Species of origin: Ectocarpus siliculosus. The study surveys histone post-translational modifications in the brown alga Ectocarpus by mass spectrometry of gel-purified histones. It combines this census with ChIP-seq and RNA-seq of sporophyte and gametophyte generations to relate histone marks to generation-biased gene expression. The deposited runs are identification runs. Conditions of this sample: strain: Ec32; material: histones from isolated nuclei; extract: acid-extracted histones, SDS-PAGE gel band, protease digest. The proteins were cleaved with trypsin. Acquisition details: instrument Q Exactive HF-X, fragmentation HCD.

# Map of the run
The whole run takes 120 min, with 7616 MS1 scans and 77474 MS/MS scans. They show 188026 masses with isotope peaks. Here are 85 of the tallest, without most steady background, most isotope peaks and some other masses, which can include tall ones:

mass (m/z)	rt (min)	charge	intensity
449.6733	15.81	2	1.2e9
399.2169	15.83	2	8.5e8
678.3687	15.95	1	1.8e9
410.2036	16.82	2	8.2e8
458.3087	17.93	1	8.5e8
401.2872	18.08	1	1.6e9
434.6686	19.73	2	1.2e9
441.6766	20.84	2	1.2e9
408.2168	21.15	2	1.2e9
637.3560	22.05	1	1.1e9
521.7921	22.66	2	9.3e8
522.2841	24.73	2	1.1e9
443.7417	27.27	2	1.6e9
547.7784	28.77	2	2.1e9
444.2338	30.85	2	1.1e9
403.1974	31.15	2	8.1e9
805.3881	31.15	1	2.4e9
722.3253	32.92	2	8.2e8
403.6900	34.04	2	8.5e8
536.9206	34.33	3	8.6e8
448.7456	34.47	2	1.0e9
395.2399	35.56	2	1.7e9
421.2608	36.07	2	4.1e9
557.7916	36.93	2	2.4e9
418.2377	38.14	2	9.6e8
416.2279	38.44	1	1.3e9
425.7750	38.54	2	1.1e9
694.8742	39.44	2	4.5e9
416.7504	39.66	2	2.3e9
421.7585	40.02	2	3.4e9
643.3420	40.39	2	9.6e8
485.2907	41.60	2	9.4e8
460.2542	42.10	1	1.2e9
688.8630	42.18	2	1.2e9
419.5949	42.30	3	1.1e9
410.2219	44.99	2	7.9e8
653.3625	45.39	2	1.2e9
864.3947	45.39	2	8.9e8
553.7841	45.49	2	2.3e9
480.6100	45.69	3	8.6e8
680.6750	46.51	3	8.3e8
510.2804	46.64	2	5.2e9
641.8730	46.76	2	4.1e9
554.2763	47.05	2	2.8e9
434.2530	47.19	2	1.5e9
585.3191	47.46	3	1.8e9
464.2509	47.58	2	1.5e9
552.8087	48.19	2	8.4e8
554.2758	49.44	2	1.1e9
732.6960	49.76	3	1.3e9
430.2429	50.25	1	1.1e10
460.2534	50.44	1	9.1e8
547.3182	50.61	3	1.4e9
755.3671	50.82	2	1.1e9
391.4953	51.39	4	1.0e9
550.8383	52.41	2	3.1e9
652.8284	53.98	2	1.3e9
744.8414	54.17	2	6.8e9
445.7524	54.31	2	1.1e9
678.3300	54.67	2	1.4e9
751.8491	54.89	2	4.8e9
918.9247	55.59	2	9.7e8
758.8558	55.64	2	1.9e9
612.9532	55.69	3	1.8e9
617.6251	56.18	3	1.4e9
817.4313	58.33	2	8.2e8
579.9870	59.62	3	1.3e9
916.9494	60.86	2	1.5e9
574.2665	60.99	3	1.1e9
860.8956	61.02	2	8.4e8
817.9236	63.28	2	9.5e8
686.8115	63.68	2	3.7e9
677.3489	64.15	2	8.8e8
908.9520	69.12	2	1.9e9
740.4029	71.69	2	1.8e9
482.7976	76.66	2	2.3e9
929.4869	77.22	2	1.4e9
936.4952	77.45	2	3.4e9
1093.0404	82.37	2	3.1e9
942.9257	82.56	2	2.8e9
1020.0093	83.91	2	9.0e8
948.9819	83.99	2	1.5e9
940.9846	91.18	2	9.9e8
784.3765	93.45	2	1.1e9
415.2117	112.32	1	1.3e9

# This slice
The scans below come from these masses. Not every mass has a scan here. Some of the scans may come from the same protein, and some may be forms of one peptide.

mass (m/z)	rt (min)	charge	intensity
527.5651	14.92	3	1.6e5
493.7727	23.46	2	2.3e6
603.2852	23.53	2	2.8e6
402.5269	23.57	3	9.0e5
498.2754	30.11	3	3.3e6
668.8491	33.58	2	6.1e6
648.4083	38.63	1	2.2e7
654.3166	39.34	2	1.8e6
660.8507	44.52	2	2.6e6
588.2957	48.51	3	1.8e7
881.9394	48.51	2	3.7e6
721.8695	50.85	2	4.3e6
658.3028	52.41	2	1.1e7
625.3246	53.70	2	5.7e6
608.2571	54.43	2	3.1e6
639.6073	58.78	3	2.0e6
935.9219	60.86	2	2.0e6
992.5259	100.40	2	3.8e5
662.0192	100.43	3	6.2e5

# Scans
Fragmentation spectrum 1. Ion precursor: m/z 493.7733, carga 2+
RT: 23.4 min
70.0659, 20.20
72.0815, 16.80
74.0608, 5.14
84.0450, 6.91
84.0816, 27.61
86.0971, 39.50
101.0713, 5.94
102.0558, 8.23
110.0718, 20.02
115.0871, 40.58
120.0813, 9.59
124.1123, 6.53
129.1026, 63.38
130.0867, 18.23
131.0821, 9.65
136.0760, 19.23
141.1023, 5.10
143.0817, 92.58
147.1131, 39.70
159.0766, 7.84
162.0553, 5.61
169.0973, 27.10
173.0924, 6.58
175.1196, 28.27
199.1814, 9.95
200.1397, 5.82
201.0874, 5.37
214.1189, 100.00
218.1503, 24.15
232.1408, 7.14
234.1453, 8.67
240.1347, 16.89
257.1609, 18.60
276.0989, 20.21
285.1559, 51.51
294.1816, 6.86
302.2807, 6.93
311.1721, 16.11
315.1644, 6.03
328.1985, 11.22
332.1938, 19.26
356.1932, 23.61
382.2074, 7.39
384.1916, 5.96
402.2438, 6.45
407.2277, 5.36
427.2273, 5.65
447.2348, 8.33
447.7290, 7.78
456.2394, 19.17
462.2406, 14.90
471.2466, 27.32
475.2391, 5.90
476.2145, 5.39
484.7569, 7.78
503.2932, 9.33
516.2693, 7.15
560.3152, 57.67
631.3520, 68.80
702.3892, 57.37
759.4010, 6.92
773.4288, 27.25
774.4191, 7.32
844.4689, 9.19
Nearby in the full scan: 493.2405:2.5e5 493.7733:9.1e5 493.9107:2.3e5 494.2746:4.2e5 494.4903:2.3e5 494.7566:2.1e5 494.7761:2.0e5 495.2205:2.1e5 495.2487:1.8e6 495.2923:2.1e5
Assignment: AAAAAAAGKER, 0.99
Peak annotations:
- y1 +R, 175.1196
- y5, 560.3152
- y6 +A, 631.3520
- y7 +A, 702.3892
- y8 +A, 773.4288
- y9 +A, 844.4689
- b2 +AA, 143.0817
- b3 +A, 214.1189
- b4 +A, 285.1559
- b5 +A, 356.1932
- b6 +A, 427.2273
- a2, 115.0871
- a4, 257.1609
- a5, 328.1985
- GKE internal, 315.1644
- imm(E-H2O), 84.0450
- imm(K-NH3), 84.0816
- imm(E), 102.0558

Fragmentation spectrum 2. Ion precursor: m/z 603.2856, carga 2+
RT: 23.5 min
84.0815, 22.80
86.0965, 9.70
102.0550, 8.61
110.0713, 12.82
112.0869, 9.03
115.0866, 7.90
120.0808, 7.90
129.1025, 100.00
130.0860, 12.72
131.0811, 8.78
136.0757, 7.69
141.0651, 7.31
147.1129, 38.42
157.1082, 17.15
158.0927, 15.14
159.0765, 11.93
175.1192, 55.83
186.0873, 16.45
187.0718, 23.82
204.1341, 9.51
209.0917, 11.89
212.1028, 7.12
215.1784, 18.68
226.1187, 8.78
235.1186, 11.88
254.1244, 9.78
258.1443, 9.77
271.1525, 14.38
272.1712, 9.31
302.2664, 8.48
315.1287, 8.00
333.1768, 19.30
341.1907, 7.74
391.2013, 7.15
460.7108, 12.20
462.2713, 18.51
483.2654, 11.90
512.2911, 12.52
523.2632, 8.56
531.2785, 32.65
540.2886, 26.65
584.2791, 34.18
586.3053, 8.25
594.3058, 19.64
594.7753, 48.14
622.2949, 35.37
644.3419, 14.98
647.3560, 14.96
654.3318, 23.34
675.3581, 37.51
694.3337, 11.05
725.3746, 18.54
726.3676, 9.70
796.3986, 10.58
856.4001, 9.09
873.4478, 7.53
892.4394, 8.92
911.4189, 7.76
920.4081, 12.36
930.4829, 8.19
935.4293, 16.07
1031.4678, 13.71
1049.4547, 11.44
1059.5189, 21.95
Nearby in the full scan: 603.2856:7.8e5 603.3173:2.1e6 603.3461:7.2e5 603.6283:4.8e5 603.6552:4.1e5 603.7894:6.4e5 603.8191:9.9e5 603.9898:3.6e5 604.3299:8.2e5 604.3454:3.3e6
Assignment: RNPTDFNGER, 0.90
Peak annotations:
- y1 +R, 175.1192
- y5, 622.2949
- y8 +PTD, 935.4293
- y9 +N, 1049.4547
- b2 +RN, 271.1525
- b5 +PTD, 584.2791
- b9, 1031.4678
- y1-H2O, 157.1082
- y1-NH3, 158.0927
- b2-NH3, 254.1244
- precursor-NH3(2+), 594.7753
- imm(E), 102.0550
- imm(R-NH3), 112.0869
- imm(F), 120.0808
Likely co-fragmented peptide: GRGQIYPTGEK [z=2] - y1 147.1129, y3 333.1768, b5 512.2911, y5 531.2785, b6 675.3581, b9 930.4829, b10 1059.5189

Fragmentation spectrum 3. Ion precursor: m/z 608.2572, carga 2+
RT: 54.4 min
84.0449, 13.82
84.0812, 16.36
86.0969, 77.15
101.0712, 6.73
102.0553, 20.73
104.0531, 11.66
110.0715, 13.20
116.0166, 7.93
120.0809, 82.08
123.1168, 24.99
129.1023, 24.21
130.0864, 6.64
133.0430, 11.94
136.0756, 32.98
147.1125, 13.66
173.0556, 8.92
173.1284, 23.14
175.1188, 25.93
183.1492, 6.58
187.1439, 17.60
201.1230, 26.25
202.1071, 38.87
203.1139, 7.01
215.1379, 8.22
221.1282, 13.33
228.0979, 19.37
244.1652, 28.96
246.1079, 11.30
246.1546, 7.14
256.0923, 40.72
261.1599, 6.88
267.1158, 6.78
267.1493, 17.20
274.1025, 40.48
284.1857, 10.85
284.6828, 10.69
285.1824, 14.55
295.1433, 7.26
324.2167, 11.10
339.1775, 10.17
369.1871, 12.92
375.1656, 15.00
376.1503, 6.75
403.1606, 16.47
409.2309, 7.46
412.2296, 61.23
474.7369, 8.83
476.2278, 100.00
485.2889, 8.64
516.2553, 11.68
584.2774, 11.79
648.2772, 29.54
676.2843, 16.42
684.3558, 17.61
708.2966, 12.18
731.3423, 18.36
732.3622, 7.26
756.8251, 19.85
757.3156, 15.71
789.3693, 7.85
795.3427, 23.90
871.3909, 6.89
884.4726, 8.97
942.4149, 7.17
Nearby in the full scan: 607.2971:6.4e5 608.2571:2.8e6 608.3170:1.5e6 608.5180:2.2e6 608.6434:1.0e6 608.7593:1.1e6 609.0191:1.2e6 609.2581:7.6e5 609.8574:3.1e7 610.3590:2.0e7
Assignment: DGTFFGDPGM(+15.99)R, 0.85
Peak annotations:
- y1 +R, 175.1188
- y4 +PGM(+15.99), 476.2278
- y6 +GD, 648.2772
- y7 +F, 795.3427
- y8 +F, 942.4149
- b2 +DG, 173.0556
- b3 +T, 274.1025
- y4-CH4SO, 412.2296
- y6-CH4SO, 584.2774
- y7-CH4SO, 731.3423
- b3-H2O, 256.0923
- b4-H2O, 403.1606
- a3, 246.1079
- imm(M), 104.0531
- imm(F), 120.0809

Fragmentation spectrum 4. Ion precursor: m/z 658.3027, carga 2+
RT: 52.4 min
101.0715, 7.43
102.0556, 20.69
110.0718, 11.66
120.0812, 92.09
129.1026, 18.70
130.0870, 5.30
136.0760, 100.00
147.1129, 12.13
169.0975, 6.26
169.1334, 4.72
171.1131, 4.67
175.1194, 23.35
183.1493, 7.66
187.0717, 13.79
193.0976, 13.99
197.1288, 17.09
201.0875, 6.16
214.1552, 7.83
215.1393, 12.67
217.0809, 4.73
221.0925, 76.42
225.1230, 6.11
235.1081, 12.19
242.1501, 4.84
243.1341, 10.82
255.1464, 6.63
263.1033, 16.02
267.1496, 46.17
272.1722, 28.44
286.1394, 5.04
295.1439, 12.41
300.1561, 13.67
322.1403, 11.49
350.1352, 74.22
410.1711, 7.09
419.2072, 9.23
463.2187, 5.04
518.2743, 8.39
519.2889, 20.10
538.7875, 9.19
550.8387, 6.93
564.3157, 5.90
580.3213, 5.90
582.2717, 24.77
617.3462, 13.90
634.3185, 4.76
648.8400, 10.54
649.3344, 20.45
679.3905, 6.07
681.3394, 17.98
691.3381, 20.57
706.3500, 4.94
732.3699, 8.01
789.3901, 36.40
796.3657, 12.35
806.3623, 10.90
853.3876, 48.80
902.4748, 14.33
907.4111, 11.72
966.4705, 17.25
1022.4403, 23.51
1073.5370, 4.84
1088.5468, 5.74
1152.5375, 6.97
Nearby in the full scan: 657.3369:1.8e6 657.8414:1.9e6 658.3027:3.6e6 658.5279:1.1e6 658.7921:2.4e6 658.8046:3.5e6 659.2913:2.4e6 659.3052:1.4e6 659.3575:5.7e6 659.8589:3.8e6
Assignment: YGELGDVYM(+15.99)PR, 0.99
Peak annotations:
- y1 +R, 175.1194
- y2 +P, 272.1722
- y3 +M(+15.99), 419.2072
- y4 +Y, 582.2717
- y5 +V, 681.3394
- y6 +D, 796.3657
- y7 +G, 853.3876
- y8 +L, 966.4705
- y10 +GE, 1152.5375
- b2 +YG, 221.0925
- b3 +E, 350.1352
- b4 +L, 463.2187
- y2-NH3, 255.1464
- y4-CH4SO, 518.2743
- y6-CH4SO, 732.3699
- y7-CH4SO, 789.3901
- y8-CH4SO, 902.4748
- a2, 193.0976
- a3, 322.1403
- LG internal, 171.1131
- GE internal, 187.0717
- EL-CO internal, 215.1393
- EL-H2O internal, 225.1230
- EL internal, 243.1341
- LGD internal, 286.1394
- GEL internal, 300.1561
- imm(E), 102.0556
- imm(Y), 136.0760

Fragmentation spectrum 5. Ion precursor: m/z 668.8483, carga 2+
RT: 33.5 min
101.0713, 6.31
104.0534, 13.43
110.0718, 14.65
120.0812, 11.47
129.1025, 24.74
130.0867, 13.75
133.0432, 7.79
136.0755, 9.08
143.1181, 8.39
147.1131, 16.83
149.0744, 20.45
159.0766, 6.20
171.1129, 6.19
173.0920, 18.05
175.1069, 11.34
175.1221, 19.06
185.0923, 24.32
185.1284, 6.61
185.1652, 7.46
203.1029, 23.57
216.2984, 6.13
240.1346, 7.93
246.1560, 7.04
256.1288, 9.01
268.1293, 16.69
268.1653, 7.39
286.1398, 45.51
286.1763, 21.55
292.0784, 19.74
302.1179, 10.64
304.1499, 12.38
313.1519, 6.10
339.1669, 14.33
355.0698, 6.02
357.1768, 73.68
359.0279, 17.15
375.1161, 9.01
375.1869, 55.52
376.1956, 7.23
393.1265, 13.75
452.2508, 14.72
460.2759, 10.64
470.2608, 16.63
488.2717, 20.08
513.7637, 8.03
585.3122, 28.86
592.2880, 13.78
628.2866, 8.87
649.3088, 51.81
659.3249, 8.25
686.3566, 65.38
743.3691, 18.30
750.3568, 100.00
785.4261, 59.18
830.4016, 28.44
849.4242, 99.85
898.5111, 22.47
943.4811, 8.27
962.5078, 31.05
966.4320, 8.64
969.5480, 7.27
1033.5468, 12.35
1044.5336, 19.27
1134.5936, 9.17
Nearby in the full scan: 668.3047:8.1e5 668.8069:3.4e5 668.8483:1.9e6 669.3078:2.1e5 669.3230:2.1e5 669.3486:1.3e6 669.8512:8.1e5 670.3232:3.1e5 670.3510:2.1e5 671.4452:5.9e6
Assignment: TTTAIVTGGM(+15.99)AAAR, 0.99
Peak annotations:
- y2 +AR, 246.1560
- y6, 592.2880
- y7 +G, 649.3088
- y8 +T, 750.3568
- y9 +V, 849.4242
- y10 +I, 962.5078
- y11 +A, 1033.5468
- y12 +T, 1134.5936
- b2 +TT, 203.1029
- b3 +T, 304.1499
- b4 +A, 375.1869
- b5 +I, 488.2717
- y7-CH4SO, 585.3122
- y8-CH4SO, 686.3566
- y9-CH4SO, 785.4261
- y10-CH4SO, 898.5111
- y11-CH4SO, 969.5480
- b2-H2O, 185.0923
- b3-H2O, 286.1398
- b4-H2O, 357.1768
- b5-H2O, 470.2608
- a2, 175.1069
- a5, 460.2759
- TG internal, 159.0766
- TA internal, 173.0920
- AI internal, 185.1284
- TAI-H2O internal, 268.1653
- TAI internal, 286.1763
- imm(M), 104.0534

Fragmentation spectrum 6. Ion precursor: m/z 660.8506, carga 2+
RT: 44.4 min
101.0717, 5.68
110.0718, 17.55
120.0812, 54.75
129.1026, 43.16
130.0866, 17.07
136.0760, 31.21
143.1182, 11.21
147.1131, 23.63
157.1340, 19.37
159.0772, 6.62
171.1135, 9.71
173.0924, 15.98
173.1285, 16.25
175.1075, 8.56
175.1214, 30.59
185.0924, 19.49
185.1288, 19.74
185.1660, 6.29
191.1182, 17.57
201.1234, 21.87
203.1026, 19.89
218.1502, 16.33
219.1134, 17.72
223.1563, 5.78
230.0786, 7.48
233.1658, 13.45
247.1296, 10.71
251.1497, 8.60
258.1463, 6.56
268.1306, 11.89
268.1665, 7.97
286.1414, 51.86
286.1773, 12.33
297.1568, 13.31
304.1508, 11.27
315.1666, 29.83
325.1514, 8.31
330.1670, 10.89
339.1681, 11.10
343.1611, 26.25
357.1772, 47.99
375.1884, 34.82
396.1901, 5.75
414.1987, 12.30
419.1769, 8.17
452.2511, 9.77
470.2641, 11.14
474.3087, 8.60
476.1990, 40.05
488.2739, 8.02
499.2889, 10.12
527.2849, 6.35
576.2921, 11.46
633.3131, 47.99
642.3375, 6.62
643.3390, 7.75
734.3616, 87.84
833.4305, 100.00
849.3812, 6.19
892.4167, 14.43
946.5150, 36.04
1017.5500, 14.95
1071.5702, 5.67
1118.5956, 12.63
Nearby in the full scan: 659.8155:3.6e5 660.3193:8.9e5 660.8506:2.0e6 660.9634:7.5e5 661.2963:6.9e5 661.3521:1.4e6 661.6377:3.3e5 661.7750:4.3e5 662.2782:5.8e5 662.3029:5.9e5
Compared with scan 5, this peptide measures about 16.00 Da lighter. Recurring here: scan 5's b2, b3, b4 and b5. Moved by the same mass: that scan's y6 to 576.2921, y7 to 633.3131, y8 to 734.3616, y9 to 833.4305, y10 to 946.5150.
Assignment: TTTAIVTGGMAAAR, 0.99
Peak annotations:
- y1 +R, 175.1214
- y6, 576.2921
- y7 +G, 633.3131
- y8 +T, 734.3616
- y9 +V, 833.4305
- y10 +I, 946.5150
- y11 +A, 1017.5500
- y12 +T, 1118.5956
- b2 +TT, 203.1026
- b3 +T, 304.1508
- b4 +A, 375.1884
- b5 +I, 488.2739
- b2-H2O, 185.0924
- b3-H2O, 286.1414
- b4-H2O, 357.1772
- b5-H2O, 470.2641
- a2, 175.1075
- AI-CO internal, 157.1340
- TG internal, 159.0772
- TA internal, 173.0924
- VT-CO internal, 173.1285
- AI internal, 185.1288
- VT internal, 201.1234
- VTG internal, 258.1463
- TAI-H2O internal, 268.1665
- TAI internal, 286.1773
- VTGG internal, 315.1666

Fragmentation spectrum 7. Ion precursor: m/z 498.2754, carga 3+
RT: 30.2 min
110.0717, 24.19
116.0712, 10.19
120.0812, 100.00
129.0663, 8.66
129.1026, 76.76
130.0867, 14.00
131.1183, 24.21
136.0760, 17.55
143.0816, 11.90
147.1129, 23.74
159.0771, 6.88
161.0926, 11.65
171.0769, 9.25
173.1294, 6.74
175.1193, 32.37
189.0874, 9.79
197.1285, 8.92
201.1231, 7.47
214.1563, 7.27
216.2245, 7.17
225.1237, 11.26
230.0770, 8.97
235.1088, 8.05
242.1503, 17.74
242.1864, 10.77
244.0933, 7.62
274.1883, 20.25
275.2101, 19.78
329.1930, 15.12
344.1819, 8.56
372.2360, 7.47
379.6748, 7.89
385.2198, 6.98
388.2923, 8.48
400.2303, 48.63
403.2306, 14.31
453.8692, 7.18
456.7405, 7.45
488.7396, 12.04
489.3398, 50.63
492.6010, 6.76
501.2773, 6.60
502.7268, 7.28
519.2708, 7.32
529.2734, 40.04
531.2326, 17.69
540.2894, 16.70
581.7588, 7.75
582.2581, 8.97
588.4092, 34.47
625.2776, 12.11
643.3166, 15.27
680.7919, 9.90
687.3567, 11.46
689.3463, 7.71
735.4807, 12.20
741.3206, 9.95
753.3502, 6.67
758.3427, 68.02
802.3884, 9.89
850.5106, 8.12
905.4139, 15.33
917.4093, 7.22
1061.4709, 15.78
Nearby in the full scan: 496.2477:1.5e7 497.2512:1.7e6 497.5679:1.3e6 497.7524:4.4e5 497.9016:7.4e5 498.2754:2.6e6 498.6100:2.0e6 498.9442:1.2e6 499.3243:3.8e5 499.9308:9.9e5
Assignment: RTAAENDFVTLKK, 0.99
Peak annotations:
- y1 +K, 147.1129
- y2 +K, 275.2101
- y3 +L, 388.2923
- y4 +T, 489.3398
- y5 +V, 588.4092
- y6 +F, 735.4807
- y7 +D, 850.5106
- b3 +RTA, 329.1930
- b4 +A, 400.2303
- b5 +E, 529.2734
- b6 +N, 643.3166
- b7 +D, 758.3427
- b7(2+), 379.6748
- b8 +F, 905.4139
- y1-H2O, 129.1026
- y1-NH3, 130.0867
- b7-NH3, 741.3206
- a4, 372.2360
- a5, 501.2773
- precursor-NH3(3+), 492.6010
- AA internal, 143.0816
- VT-CO internal, 173.1294
- VT internal, 201.1231
- ND internal, 230.0770
- LK internal, 242.1864
- EN internal, 244.0933
- imm(F), 120.0812
Likely co-fragmented peptide: IQSTGSDDFHEVR [z=3] - y1 175.1193, b2 242.1503, y2 274.1883, y3 403.2306, y4 540.2894, y5 687.3567, y6 802.3884, y7 917.4093, y9 1061.4709

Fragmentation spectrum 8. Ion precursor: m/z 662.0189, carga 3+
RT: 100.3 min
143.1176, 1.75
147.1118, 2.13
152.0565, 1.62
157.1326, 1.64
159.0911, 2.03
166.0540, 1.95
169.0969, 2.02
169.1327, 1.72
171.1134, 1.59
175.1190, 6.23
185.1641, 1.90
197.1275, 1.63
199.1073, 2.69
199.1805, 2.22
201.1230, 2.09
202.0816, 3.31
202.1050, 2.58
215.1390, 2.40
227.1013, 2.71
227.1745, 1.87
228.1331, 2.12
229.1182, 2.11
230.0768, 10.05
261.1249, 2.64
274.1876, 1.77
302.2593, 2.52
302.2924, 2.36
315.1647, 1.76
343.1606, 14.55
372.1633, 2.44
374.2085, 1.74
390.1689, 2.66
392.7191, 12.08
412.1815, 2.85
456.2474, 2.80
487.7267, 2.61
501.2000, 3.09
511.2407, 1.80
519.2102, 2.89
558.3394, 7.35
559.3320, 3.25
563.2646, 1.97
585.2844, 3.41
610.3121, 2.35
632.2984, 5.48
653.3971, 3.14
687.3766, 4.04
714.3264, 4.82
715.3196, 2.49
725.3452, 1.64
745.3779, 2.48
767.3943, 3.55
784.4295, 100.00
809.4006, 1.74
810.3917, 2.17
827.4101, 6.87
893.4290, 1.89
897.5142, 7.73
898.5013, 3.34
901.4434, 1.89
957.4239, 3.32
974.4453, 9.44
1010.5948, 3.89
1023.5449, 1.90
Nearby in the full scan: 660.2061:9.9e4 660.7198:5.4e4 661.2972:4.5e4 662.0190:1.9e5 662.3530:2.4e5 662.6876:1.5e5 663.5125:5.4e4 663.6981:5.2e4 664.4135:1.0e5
Assignment: NDLLEELM(+15.99)LLPENAVVR, 0.99
Peak annotations:
- y1 +R, 175.1190
- y2 +V, 274.1876
- y5 +NAV, 558.3394
- y6 +E, 687.3766
- y7 +P, 784.4295
- y7(2+), 392.7191
- y8 +L, 897.5142
- y9 +L, 1010.5948
- b2 +ND, 230.0768
- b3 +L, 343.1606
- b4 +L, 456.2474
- b5 +E, 585.2844
- b6 +E, 714.3264
- b7 +L, 827.4101
- b8 +M(+15.99), 974.4453
- y7-NH3, 767.3943
- b7-H2O, 809.4006
- b7-NH3, 810.3917
- b8-NH3, 957.4239
- a2, 202.0816
- a3, 315.1647
- AV-CO internal, 143.1176
- AV internal, 171.1134
- PE-CO internal, 199.1073
- LL-CO internal, 199.1805
- DL-CO internal, 201.1230
- PE internal, 227.1013
- LL internal, 227.1745
- DL internal, 229.1182
- LM(+15.99) internal, 261.1249
- LM(+15.99)L internal, 374.2085
- ELM(+15.99) internal, 390.1689
- PENA internal, 412.1815
- EELM(+15.99) internal, 519.2102

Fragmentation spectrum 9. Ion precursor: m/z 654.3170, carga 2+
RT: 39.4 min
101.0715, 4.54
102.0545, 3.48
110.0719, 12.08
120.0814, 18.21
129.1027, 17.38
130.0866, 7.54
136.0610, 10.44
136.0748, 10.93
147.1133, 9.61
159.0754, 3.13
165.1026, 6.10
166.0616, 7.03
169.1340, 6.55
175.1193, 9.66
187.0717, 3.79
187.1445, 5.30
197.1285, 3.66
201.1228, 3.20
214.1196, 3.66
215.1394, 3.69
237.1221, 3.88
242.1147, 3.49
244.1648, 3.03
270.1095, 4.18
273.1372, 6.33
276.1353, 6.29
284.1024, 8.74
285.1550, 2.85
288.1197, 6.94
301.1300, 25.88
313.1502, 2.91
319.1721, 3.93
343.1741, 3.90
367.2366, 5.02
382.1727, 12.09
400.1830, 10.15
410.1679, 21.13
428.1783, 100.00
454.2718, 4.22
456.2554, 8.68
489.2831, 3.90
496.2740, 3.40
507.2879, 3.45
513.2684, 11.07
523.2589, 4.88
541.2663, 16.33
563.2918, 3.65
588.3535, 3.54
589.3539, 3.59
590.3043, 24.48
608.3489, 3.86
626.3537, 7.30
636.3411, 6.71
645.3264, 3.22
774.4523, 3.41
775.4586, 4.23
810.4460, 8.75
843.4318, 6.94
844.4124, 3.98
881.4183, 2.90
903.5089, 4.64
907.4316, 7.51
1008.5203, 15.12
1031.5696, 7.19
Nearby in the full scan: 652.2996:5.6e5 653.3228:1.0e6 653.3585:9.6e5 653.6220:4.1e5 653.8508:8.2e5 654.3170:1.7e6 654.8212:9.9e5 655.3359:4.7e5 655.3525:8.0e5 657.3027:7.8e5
Assignment: ADTIDTQQLM(+15.99)R, 0.90
Peak annotations:
- y1 +R, 175.1193
- y7, 907.4316
- b2 +AD, 187.0717
- b3 +T, 288.1197
- y7-CH4SO, 843.4318
- b3-H2O, 270.1095
- a2, 159.0754
- imm(Q), 101.0715

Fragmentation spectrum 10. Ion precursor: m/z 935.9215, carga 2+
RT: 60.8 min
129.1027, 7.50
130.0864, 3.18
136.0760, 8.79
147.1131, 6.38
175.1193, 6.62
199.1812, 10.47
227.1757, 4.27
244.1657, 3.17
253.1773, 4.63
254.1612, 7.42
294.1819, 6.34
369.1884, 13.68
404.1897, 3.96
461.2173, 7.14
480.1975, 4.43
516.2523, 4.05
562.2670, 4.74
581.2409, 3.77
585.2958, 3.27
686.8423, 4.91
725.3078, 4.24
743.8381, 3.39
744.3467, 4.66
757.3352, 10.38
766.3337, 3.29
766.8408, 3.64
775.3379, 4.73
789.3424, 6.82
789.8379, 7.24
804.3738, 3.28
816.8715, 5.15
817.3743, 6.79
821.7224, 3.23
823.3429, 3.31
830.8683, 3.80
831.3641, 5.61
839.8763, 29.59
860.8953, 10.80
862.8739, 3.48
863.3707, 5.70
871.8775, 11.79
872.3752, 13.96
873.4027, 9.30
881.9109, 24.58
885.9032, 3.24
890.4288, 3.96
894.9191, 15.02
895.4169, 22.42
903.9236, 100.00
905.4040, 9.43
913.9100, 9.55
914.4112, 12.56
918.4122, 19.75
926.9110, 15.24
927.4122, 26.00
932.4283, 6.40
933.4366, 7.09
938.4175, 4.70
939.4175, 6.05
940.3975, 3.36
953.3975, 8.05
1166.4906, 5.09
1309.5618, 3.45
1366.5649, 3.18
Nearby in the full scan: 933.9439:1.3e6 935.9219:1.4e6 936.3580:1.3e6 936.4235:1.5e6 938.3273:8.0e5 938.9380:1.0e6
Assignment: no confident match

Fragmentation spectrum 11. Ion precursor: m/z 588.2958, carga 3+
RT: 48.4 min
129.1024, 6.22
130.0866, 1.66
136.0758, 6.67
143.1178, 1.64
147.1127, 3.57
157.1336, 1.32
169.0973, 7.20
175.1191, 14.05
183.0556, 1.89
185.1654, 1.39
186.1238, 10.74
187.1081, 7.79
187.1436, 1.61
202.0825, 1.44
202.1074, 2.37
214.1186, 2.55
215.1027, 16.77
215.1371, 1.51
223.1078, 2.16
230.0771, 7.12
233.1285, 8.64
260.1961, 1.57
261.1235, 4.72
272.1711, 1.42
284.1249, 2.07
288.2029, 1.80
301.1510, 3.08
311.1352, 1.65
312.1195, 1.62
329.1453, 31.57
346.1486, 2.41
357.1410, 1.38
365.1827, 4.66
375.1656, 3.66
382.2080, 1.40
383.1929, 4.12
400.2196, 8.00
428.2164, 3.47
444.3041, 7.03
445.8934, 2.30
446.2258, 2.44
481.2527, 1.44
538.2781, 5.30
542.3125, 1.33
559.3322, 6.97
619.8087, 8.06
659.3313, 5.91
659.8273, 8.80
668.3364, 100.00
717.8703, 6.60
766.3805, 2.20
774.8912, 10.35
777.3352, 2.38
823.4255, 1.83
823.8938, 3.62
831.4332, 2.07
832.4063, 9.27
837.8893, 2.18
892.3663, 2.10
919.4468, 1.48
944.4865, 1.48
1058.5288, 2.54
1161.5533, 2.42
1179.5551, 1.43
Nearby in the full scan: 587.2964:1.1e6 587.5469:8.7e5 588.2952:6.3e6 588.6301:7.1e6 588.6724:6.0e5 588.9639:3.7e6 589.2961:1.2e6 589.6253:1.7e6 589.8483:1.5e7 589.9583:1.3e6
Assignment: VDNVPYNSSIDDLRR, 0.99
Peak annotations:
- y1 +R, 175.1191
- y3 +LR, 444.3041
- y4 +D, 559.3322
- y8(2+), 481.2527
- y9(2+) +N, 538.2781
- y10(2+) +Y, 619.8087
- y11(2+) +P, 668.3364
- y12(2+) +V, 717.8703
- y13(2+) +N, 774.8912
- y14(2+) +D, 832.4063
- b2 +VD, 215.1027
- b3 +N, 329.1453
- b4 +V, 428.2164
- y8-NH3, 944.4865
- y9-NH3, 1058.5288
- y11-H2O(2+), 659.3313
- y11-NH3(2+), 659.8273
- y13-NH3(2+), 766.3805
- y14-NH3(2+), 823.8938
- b3-H2O, 311.1352
- b3-NH3, 312.1195
- a2, 187.1081
- a3, 301.1510
- a4, 400.2196
- NV-CO internal, 186.1238
- NS internal, 202.0825
- NV internal, 214.1186
- DN internal, 230.0771
- PY-CO internal, 233.1285
- PY internal, 261.1235
- PYN internal, 375.1656
- imm(Y), 136.0758

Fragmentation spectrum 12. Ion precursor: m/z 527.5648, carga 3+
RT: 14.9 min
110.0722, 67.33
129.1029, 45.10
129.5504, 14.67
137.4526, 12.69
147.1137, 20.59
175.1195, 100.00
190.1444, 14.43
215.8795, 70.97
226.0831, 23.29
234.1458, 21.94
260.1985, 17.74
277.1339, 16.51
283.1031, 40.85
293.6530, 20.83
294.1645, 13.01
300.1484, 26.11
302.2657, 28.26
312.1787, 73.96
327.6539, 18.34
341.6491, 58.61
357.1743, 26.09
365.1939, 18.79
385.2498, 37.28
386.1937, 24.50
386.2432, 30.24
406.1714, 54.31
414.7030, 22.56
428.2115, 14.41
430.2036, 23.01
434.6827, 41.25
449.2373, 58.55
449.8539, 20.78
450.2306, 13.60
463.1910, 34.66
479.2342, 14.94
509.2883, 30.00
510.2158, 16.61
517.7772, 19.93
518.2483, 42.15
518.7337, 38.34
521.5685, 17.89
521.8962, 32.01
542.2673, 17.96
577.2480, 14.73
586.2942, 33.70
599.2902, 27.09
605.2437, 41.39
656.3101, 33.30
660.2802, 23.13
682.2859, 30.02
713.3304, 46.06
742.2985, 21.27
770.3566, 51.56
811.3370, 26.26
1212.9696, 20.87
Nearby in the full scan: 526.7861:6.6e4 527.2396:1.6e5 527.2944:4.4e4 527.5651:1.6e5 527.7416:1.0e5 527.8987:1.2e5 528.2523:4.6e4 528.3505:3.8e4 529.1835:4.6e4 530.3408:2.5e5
Assignment: HRDGSEEGGGGGGGHSK, 0.99
Peak annotations:
- y1 +K, 147.1137
- y2 +S, 234.1458
- y6, 542.2673
- y7 +G, 599.2902
- y7(2+), 300.1484
- y8 +G, 656.3101
- y9 +G, 713.3304
- y9(2+), 357.1743
- y10 +G, 770.3566
- b2 +HR, 294.1645
- b6, 682.2859
- b6(2+), 341.6491
- b7 +E, 811.3370
- b7(2+), 406.1714
- b8(2+) +G, 434.6827
- b9(2+) +G, 463.1910
- y1-H2O, 129.1029
- precursor-H2O(3+), 521.5685
- precursor-NH3(3+), 521.8962
- imm(H), 110.0722

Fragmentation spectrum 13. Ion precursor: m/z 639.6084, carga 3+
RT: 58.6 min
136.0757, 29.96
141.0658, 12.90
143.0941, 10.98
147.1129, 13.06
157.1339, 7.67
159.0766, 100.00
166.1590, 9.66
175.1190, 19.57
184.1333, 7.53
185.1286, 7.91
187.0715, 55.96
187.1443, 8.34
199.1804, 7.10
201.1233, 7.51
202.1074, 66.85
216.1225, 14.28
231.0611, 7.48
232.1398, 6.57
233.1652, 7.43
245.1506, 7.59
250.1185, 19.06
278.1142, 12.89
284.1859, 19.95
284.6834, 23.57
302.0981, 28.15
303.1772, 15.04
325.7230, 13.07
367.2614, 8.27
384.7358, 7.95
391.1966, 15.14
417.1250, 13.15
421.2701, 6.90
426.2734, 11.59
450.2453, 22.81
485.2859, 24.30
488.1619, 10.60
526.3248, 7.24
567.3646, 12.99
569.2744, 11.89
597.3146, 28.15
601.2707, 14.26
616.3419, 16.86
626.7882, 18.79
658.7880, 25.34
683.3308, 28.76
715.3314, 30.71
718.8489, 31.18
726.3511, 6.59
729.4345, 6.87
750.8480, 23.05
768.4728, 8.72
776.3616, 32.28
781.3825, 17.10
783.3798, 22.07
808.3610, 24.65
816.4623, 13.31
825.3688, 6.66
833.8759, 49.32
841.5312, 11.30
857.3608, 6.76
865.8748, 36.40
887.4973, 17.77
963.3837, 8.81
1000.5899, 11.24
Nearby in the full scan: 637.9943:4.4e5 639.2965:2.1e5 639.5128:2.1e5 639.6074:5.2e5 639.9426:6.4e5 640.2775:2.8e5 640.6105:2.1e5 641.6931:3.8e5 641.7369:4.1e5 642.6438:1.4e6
Assignment: DADDAIDRM(+15.99)DGEFFAGR, 0.99
Peak annotations:
- y1 +R, 175.1190
- y2 +G, 232.1398
- y3 +A, 303.1772
- y4 +F, 450.2453
- y5 +F, 597.3146
- y6 +E, 726.3511
- y7 +G, 783.3798
- y10(2+) +RM(+15.99)D, 601.2707
- y11(2+) +D, 658.7880
- y12(2+) +I, 715.3314
- y13(2+) +A, 750.8480
- y14(2+) +D, 808.3610
- y15(2+) +D, 865.8748
- b2 +DA, 187.0715
- b3 +D, 302.0981
- b4 +D, 417.1250
- b5 +A, 488.1619
- y10-CH4SO(2+), 569.2744
- y11-CH4SO(2+), 626.7882
- y12-CH4SO(2+), 683.3308
- y13-CH4SO(2+), 718.8489
- y14-CH4SO(2+), 776.3616
- y15-CH4SO(2+), 833.8759
- y15-NH3(2+), 857.3608
- a2, 159.0766
- AI-CO internal, 157.1339
- AI internal, 185.1286
- DD internal, 231.0611

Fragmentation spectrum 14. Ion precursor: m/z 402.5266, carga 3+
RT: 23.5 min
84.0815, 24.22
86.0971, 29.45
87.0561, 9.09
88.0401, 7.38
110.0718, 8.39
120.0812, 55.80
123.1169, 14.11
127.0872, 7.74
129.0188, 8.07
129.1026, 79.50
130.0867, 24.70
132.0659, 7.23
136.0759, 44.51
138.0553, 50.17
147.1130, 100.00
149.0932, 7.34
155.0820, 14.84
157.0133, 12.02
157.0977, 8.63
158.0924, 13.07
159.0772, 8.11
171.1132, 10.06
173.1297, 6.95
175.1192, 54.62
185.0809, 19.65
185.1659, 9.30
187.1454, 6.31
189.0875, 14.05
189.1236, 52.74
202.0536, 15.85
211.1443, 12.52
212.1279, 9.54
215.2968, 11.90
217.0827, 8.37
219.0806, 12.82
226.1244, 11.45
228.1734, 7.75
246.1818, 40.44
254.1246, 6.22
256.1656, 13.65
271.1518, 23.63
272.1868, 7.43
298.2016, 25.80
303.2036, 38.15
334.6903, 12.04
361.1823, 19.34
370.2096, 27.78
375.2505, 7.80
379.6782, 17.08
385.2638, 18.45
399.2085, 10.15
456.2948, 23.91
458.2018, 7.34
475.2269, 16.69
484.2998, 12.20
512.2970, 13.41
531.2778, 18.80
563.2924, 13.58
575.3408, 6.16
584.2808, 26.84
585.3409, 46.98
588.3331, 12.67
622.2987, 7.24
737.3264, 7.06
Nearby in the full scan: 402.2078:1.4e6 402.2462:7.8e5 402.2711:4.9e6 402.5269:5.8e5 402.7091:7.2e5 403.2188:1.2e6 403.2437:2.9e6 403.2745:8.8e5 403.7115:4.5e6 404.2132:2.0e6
Same neutral mass as scan 2, at another charge and at about the same time. Shared peaks include that scan's b2, b5, y1 and y5.
Assignment: RNPTDFNGER, 0.99
Peak annotations:
- y1 +R, 175.1192
- y3 +GE, 361.1823
- y4 +N, 475.2269
- y5 +F, 622.2987
- y6 +D, 737.3264
- b2 +RN, 271.1518
- b5 +PTD, 584.2808
- y1-NH3, 158.0924
- y4-NH3, 458.2018
- b2-NH3, 254.1246
- b4-H2O(2+), 226.1244
- imm(N), 87.0561
- imm(D), 88.0401
- imm(F), 120.0812

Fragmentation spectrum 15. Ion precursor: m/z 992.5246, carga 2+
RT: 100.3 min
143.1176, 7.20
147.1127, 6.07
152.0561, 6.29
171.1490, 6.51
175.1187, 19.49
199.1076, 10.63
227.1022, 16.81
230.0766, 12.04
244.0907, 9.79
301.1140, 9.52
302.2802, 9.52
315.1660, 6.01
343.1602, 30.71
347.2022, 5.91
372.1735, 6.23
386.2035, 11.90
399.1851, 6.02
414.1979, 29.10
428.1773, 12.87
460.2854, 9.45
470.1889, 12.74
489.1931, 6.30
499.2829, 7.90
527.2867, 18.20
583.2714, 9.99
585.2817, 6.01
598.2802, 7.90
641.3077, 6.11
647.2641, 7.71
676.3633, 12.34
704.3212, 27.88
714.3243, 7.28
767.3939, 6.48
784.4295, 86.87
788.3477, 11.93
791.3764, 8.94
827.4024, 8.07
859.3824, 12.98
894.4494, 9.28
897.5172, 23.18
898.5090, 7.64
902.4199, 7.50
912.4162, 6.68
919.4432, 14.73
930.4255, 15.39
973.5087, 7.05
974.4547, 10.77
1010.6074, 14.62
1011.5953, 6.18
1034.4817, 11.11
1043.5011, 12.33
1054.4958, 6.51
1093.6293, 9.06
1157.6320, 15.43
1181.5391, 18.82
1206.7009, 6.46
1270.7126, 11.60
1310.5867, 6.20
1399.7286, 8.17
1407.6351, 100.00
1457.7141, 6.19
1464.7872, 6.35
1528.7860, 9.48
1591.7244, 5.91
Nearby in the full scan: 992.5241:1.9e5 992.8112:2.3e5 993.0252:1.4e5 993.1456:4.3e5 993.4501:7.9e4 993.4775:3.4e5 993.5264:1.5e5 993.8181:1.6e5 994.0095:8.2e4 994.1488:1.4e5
Same neutral mass as scan 8, at another charge and at about the same time. Recurring here: that scan's b5, b6, b7, b8, y1, y7, y8 and y9.
Assignment: NDLLEELM(+15.99)LLPENAVVR, 0.99
Peak annotations:
- y1 +R, 175.1187
- y7, 784.4295
- y8 +L, 897.5172
- y9 +L, 1010.6074
- y10 +M(+15.99), 1157.6320
- y11 +L, 1270.7126
- y13 +EE, 1528.7860
- b2 +ND, 230.0766
- b3 +L, 343.1602
- b5 +LE, 585.2817
- b6 +E, 714.3243
- b7 +L, 827.4024
- b8 +M(+15.99), 974.4547
- y7-NH3, 767.3939
- y10-CH4SO, 1093.6293
- a3, 315.1660
- LEE internal, 372.1735
- ENAV internal, 414.1979

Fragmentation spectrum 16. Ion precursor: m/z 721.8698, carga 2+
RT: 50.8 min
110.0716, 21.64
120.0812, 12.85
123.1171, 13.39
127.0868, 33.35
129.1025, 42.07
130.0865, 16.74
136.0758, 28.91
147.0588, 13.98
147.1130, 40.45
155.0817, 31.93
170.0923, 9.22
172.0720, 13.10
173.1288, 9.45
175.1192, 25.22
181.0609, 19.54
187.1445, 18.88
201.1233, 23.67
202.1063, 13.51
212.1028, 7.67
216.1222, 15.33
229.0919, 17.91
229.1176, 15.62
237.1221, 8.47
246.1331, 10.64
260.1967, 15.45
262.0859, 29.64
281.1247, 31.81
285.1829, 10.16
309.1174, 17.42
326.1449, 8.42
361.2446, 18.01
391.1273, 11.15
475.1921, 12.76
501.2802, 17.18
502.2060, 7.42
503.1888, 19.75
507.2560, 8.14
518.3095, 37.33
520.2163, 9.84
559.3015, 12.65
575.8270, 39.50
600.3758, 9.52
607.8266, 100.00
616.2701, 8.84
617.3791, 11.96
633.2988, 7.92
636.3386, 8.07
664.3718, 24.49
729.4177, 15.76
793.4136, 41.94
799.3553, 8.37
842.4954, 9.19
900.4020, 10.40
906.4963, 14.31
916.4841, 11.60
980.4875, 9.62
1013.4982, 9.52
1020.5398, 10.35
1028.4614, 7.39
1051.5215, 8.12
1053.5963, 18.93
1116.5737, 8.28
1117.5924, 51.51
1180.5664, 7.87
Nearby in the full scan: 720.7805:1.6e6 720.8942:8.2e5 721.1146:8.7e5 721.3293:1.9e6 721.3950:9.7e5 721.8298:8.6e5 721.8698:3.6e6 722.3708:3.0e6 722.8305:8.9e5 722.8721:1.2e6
Assignment: GNGPPNIEGM(+15.99)VTLK, 0.99
Peak annotations:
- y1 +K, 147.1130
- y2 +L, 260.1967
- y3 +T, 361.2446
- y6 +GM(+15.99)V, 664.3718
- y7 +E, 793.4136
- y8 +I, 906.4963
- y9 +N, 1020.5398
- y10 +P, 1117.5924
- y10(2+), 559.3015
- y11(2+) +P, 607.8266
- y12(2+) +G, 636.3386
- b2 +GN, 172.0720
- b3 +G, 229.0919
- b4 +P, 326.1449
- y1-H2O, 129.1025
- y1-NH3, 130.0865
- y6-CH4SO, 600.3758
- y7-CH4SO, 729.4177
- y8-CH4SO, 842.4954
- y10-CH4SO, 1053.5963
- y11-CH4SO(2+), 575.8270
- b4-NH3, 309.1174
- b6-NH3, 520.2163
- b7-NH3, 633.2988

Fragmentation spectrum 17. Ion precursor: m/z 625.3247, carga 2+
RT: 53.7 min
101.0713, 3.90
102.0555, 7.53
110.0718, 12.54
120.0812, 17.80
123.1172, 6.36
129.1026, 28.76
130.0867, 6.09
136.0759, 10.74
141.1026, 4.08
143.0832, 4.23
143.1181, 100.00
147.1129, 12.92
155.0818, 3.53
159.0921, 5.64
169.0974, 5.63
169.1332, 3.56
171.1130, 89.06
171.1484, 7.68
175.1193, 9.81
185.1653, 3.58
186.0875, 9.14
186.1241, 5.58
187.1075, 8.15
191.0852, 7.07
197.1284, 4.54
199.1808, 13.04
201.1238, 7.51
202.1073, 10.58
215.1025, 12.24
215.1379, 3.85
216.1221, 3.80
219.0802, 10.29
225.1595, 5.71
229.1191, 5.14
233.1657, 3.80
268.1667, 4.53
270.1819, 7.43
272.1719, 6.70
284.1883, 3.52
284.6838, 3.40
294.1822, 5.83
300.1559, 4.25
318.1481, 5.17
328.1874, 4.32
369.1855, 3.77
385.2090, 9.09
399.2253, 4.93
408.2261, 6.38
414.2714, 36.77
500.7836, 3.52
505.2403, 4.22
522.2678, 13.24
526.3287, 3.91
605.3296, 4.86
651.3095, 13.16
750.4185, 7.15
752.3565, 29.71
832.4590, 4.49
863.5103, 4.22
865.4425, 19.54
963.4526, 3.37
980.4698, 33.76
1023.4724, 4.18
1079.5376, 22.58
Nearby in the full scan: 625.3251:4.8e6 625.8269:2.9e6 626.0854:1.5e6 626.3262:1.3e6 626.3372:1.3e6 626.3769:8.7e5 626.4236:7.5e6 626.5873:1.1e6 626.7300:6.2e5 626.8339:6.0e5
Assignment: AVVDLTENNFK, 0.99
Peak annotations:
- y1 +K, 147.1129
- y2 +F, 294.1822
- y3 +N, 408.2261
- y4 +N, 522.2678
- y5 +E, 651.3095
- y6 +T, 752.3565
- y7 +L, 865.4425
- y8 +D, 980.4698
- y9 +V, 1079.5376
- b2 +AV, 171.1130
- b3 +V, 270.1819
- b4 +D, 385.2090
- y1-H2O, 129.1026
- y1-NH3, 130.0867
- y4-NH3, 505.2403
- a2, 143.1181
- VD-CO internal, 187.1075
- LT-H2O internal, 197.1284
- DL-CO internal, 201.1238
- VD internal, 215.1025
- LT internal, 215.1379
- DL internal, 229.1191
- VDL internal, 328.1874
- imm(E), 102.0555
- imm(F), 120.0812

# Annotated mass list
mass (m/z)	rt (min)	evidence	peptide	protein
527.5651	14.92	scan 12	HRDGSEEGGGGGGGHSK	Splicing factor, arginine/serine-rich 2 (SC-35), isoform CRA_a (D7FM62)
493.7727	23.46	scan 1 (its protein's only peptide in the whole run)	AAAAAAAGKER	Uncharacterized protein (D7FUN1) (rests on one peptide)
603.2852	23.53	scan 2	RNPTDFNGER	Thioredoxin domain-containing protein (D7FI16)
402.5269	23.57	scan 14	RNPTDFNGER	Thioredoxin domain-containing protein (D7FI16)
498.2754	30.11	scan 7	RTAAENDFVTLKK	KRT2 of Homo sapiens (or a close relative), a contaminant
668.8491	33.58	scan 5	TTTAIVTGGM(+15.99)AAAR	Thioredoxin domain-containing protein (D7FI16)
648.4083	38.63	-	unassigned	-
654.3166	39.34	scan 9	ADTIDTQQLM(+15.99)R	RME1L1
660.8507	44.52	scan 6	TTTAIVTGGMAAAR	Thioredoxin domain-containing protein (D7FI16)
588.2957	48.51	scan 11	VDNVPYNSSIDDLRR	Splicing factor, arginine/serine-rich 2 (SC-35), isoform CRA_a (D7FM62)
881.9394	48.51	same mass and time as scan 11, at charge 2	VDNVPYNSSIDDLRR	Splicing factor, arginine/serine-rich 2 (SC-35), isoform CRA_a (D7FM62)
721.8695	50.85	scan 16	GNGPPNIEGM(+15.99)VTLK	Splicing factor, arginine/serine-rich 2 (SC-35), isoform CRA_a (D7FM62)
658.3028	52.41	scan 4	YGELGDVYM(+15.99)PR	Splicing factor, arginine/serine-rich 2 (SC-35), isoform CRA_a (D7FM62)
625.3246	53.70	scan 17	AVVDLTENNFK	Thioredoxin domain-containing protein (D7FI16)
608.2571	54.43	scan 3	DGTFFGDPGM(+15.99)R	Splicing factor, arginine/serine-rich 2 (SC-35), isoform CRA_a (D7FM62)
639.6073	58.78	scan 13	DADDAIDRM(+15.99)DGEFFAGR	Splicing factor, arginine/serine-rich 2 (SC-35), isoform CRA_a (D7FM62)
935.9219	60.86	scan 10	unassigned	-
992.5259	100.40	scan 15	NDLLEELM(+15.99)LLPENAVVR	RME1L1
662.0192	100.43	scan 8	NDLLEELM(+15.99)LLPENAVVR	RME1L1

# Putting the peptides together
- Scans 2, 5, 6, 14 and 17: 3 peptides of Thioredoxin domain-containing protein (Esi_1154_0001, D7FI16). These scans cover residues 15-38 and 81-91 of its 197 residues.
- Scans 3, 4, 11, 12, 13 and 16: 6 peptides of Splicing factor, arginine/serine-rich 2 (SC-35), isoform CRA_a (Esi_0164_0021, D7FM62). These scans cover residues 6-45, 50-60, 80-96 and 220-236 of its 289 residues.
- Scans 8, 9 and 15: 2 peptides of RME1L1, RME1-like GTPase/ATPase without a C-terminal EH domain (RME1L1, D7FPK6). These scans cover residues 300-310 and 355-371 of its 483 residues.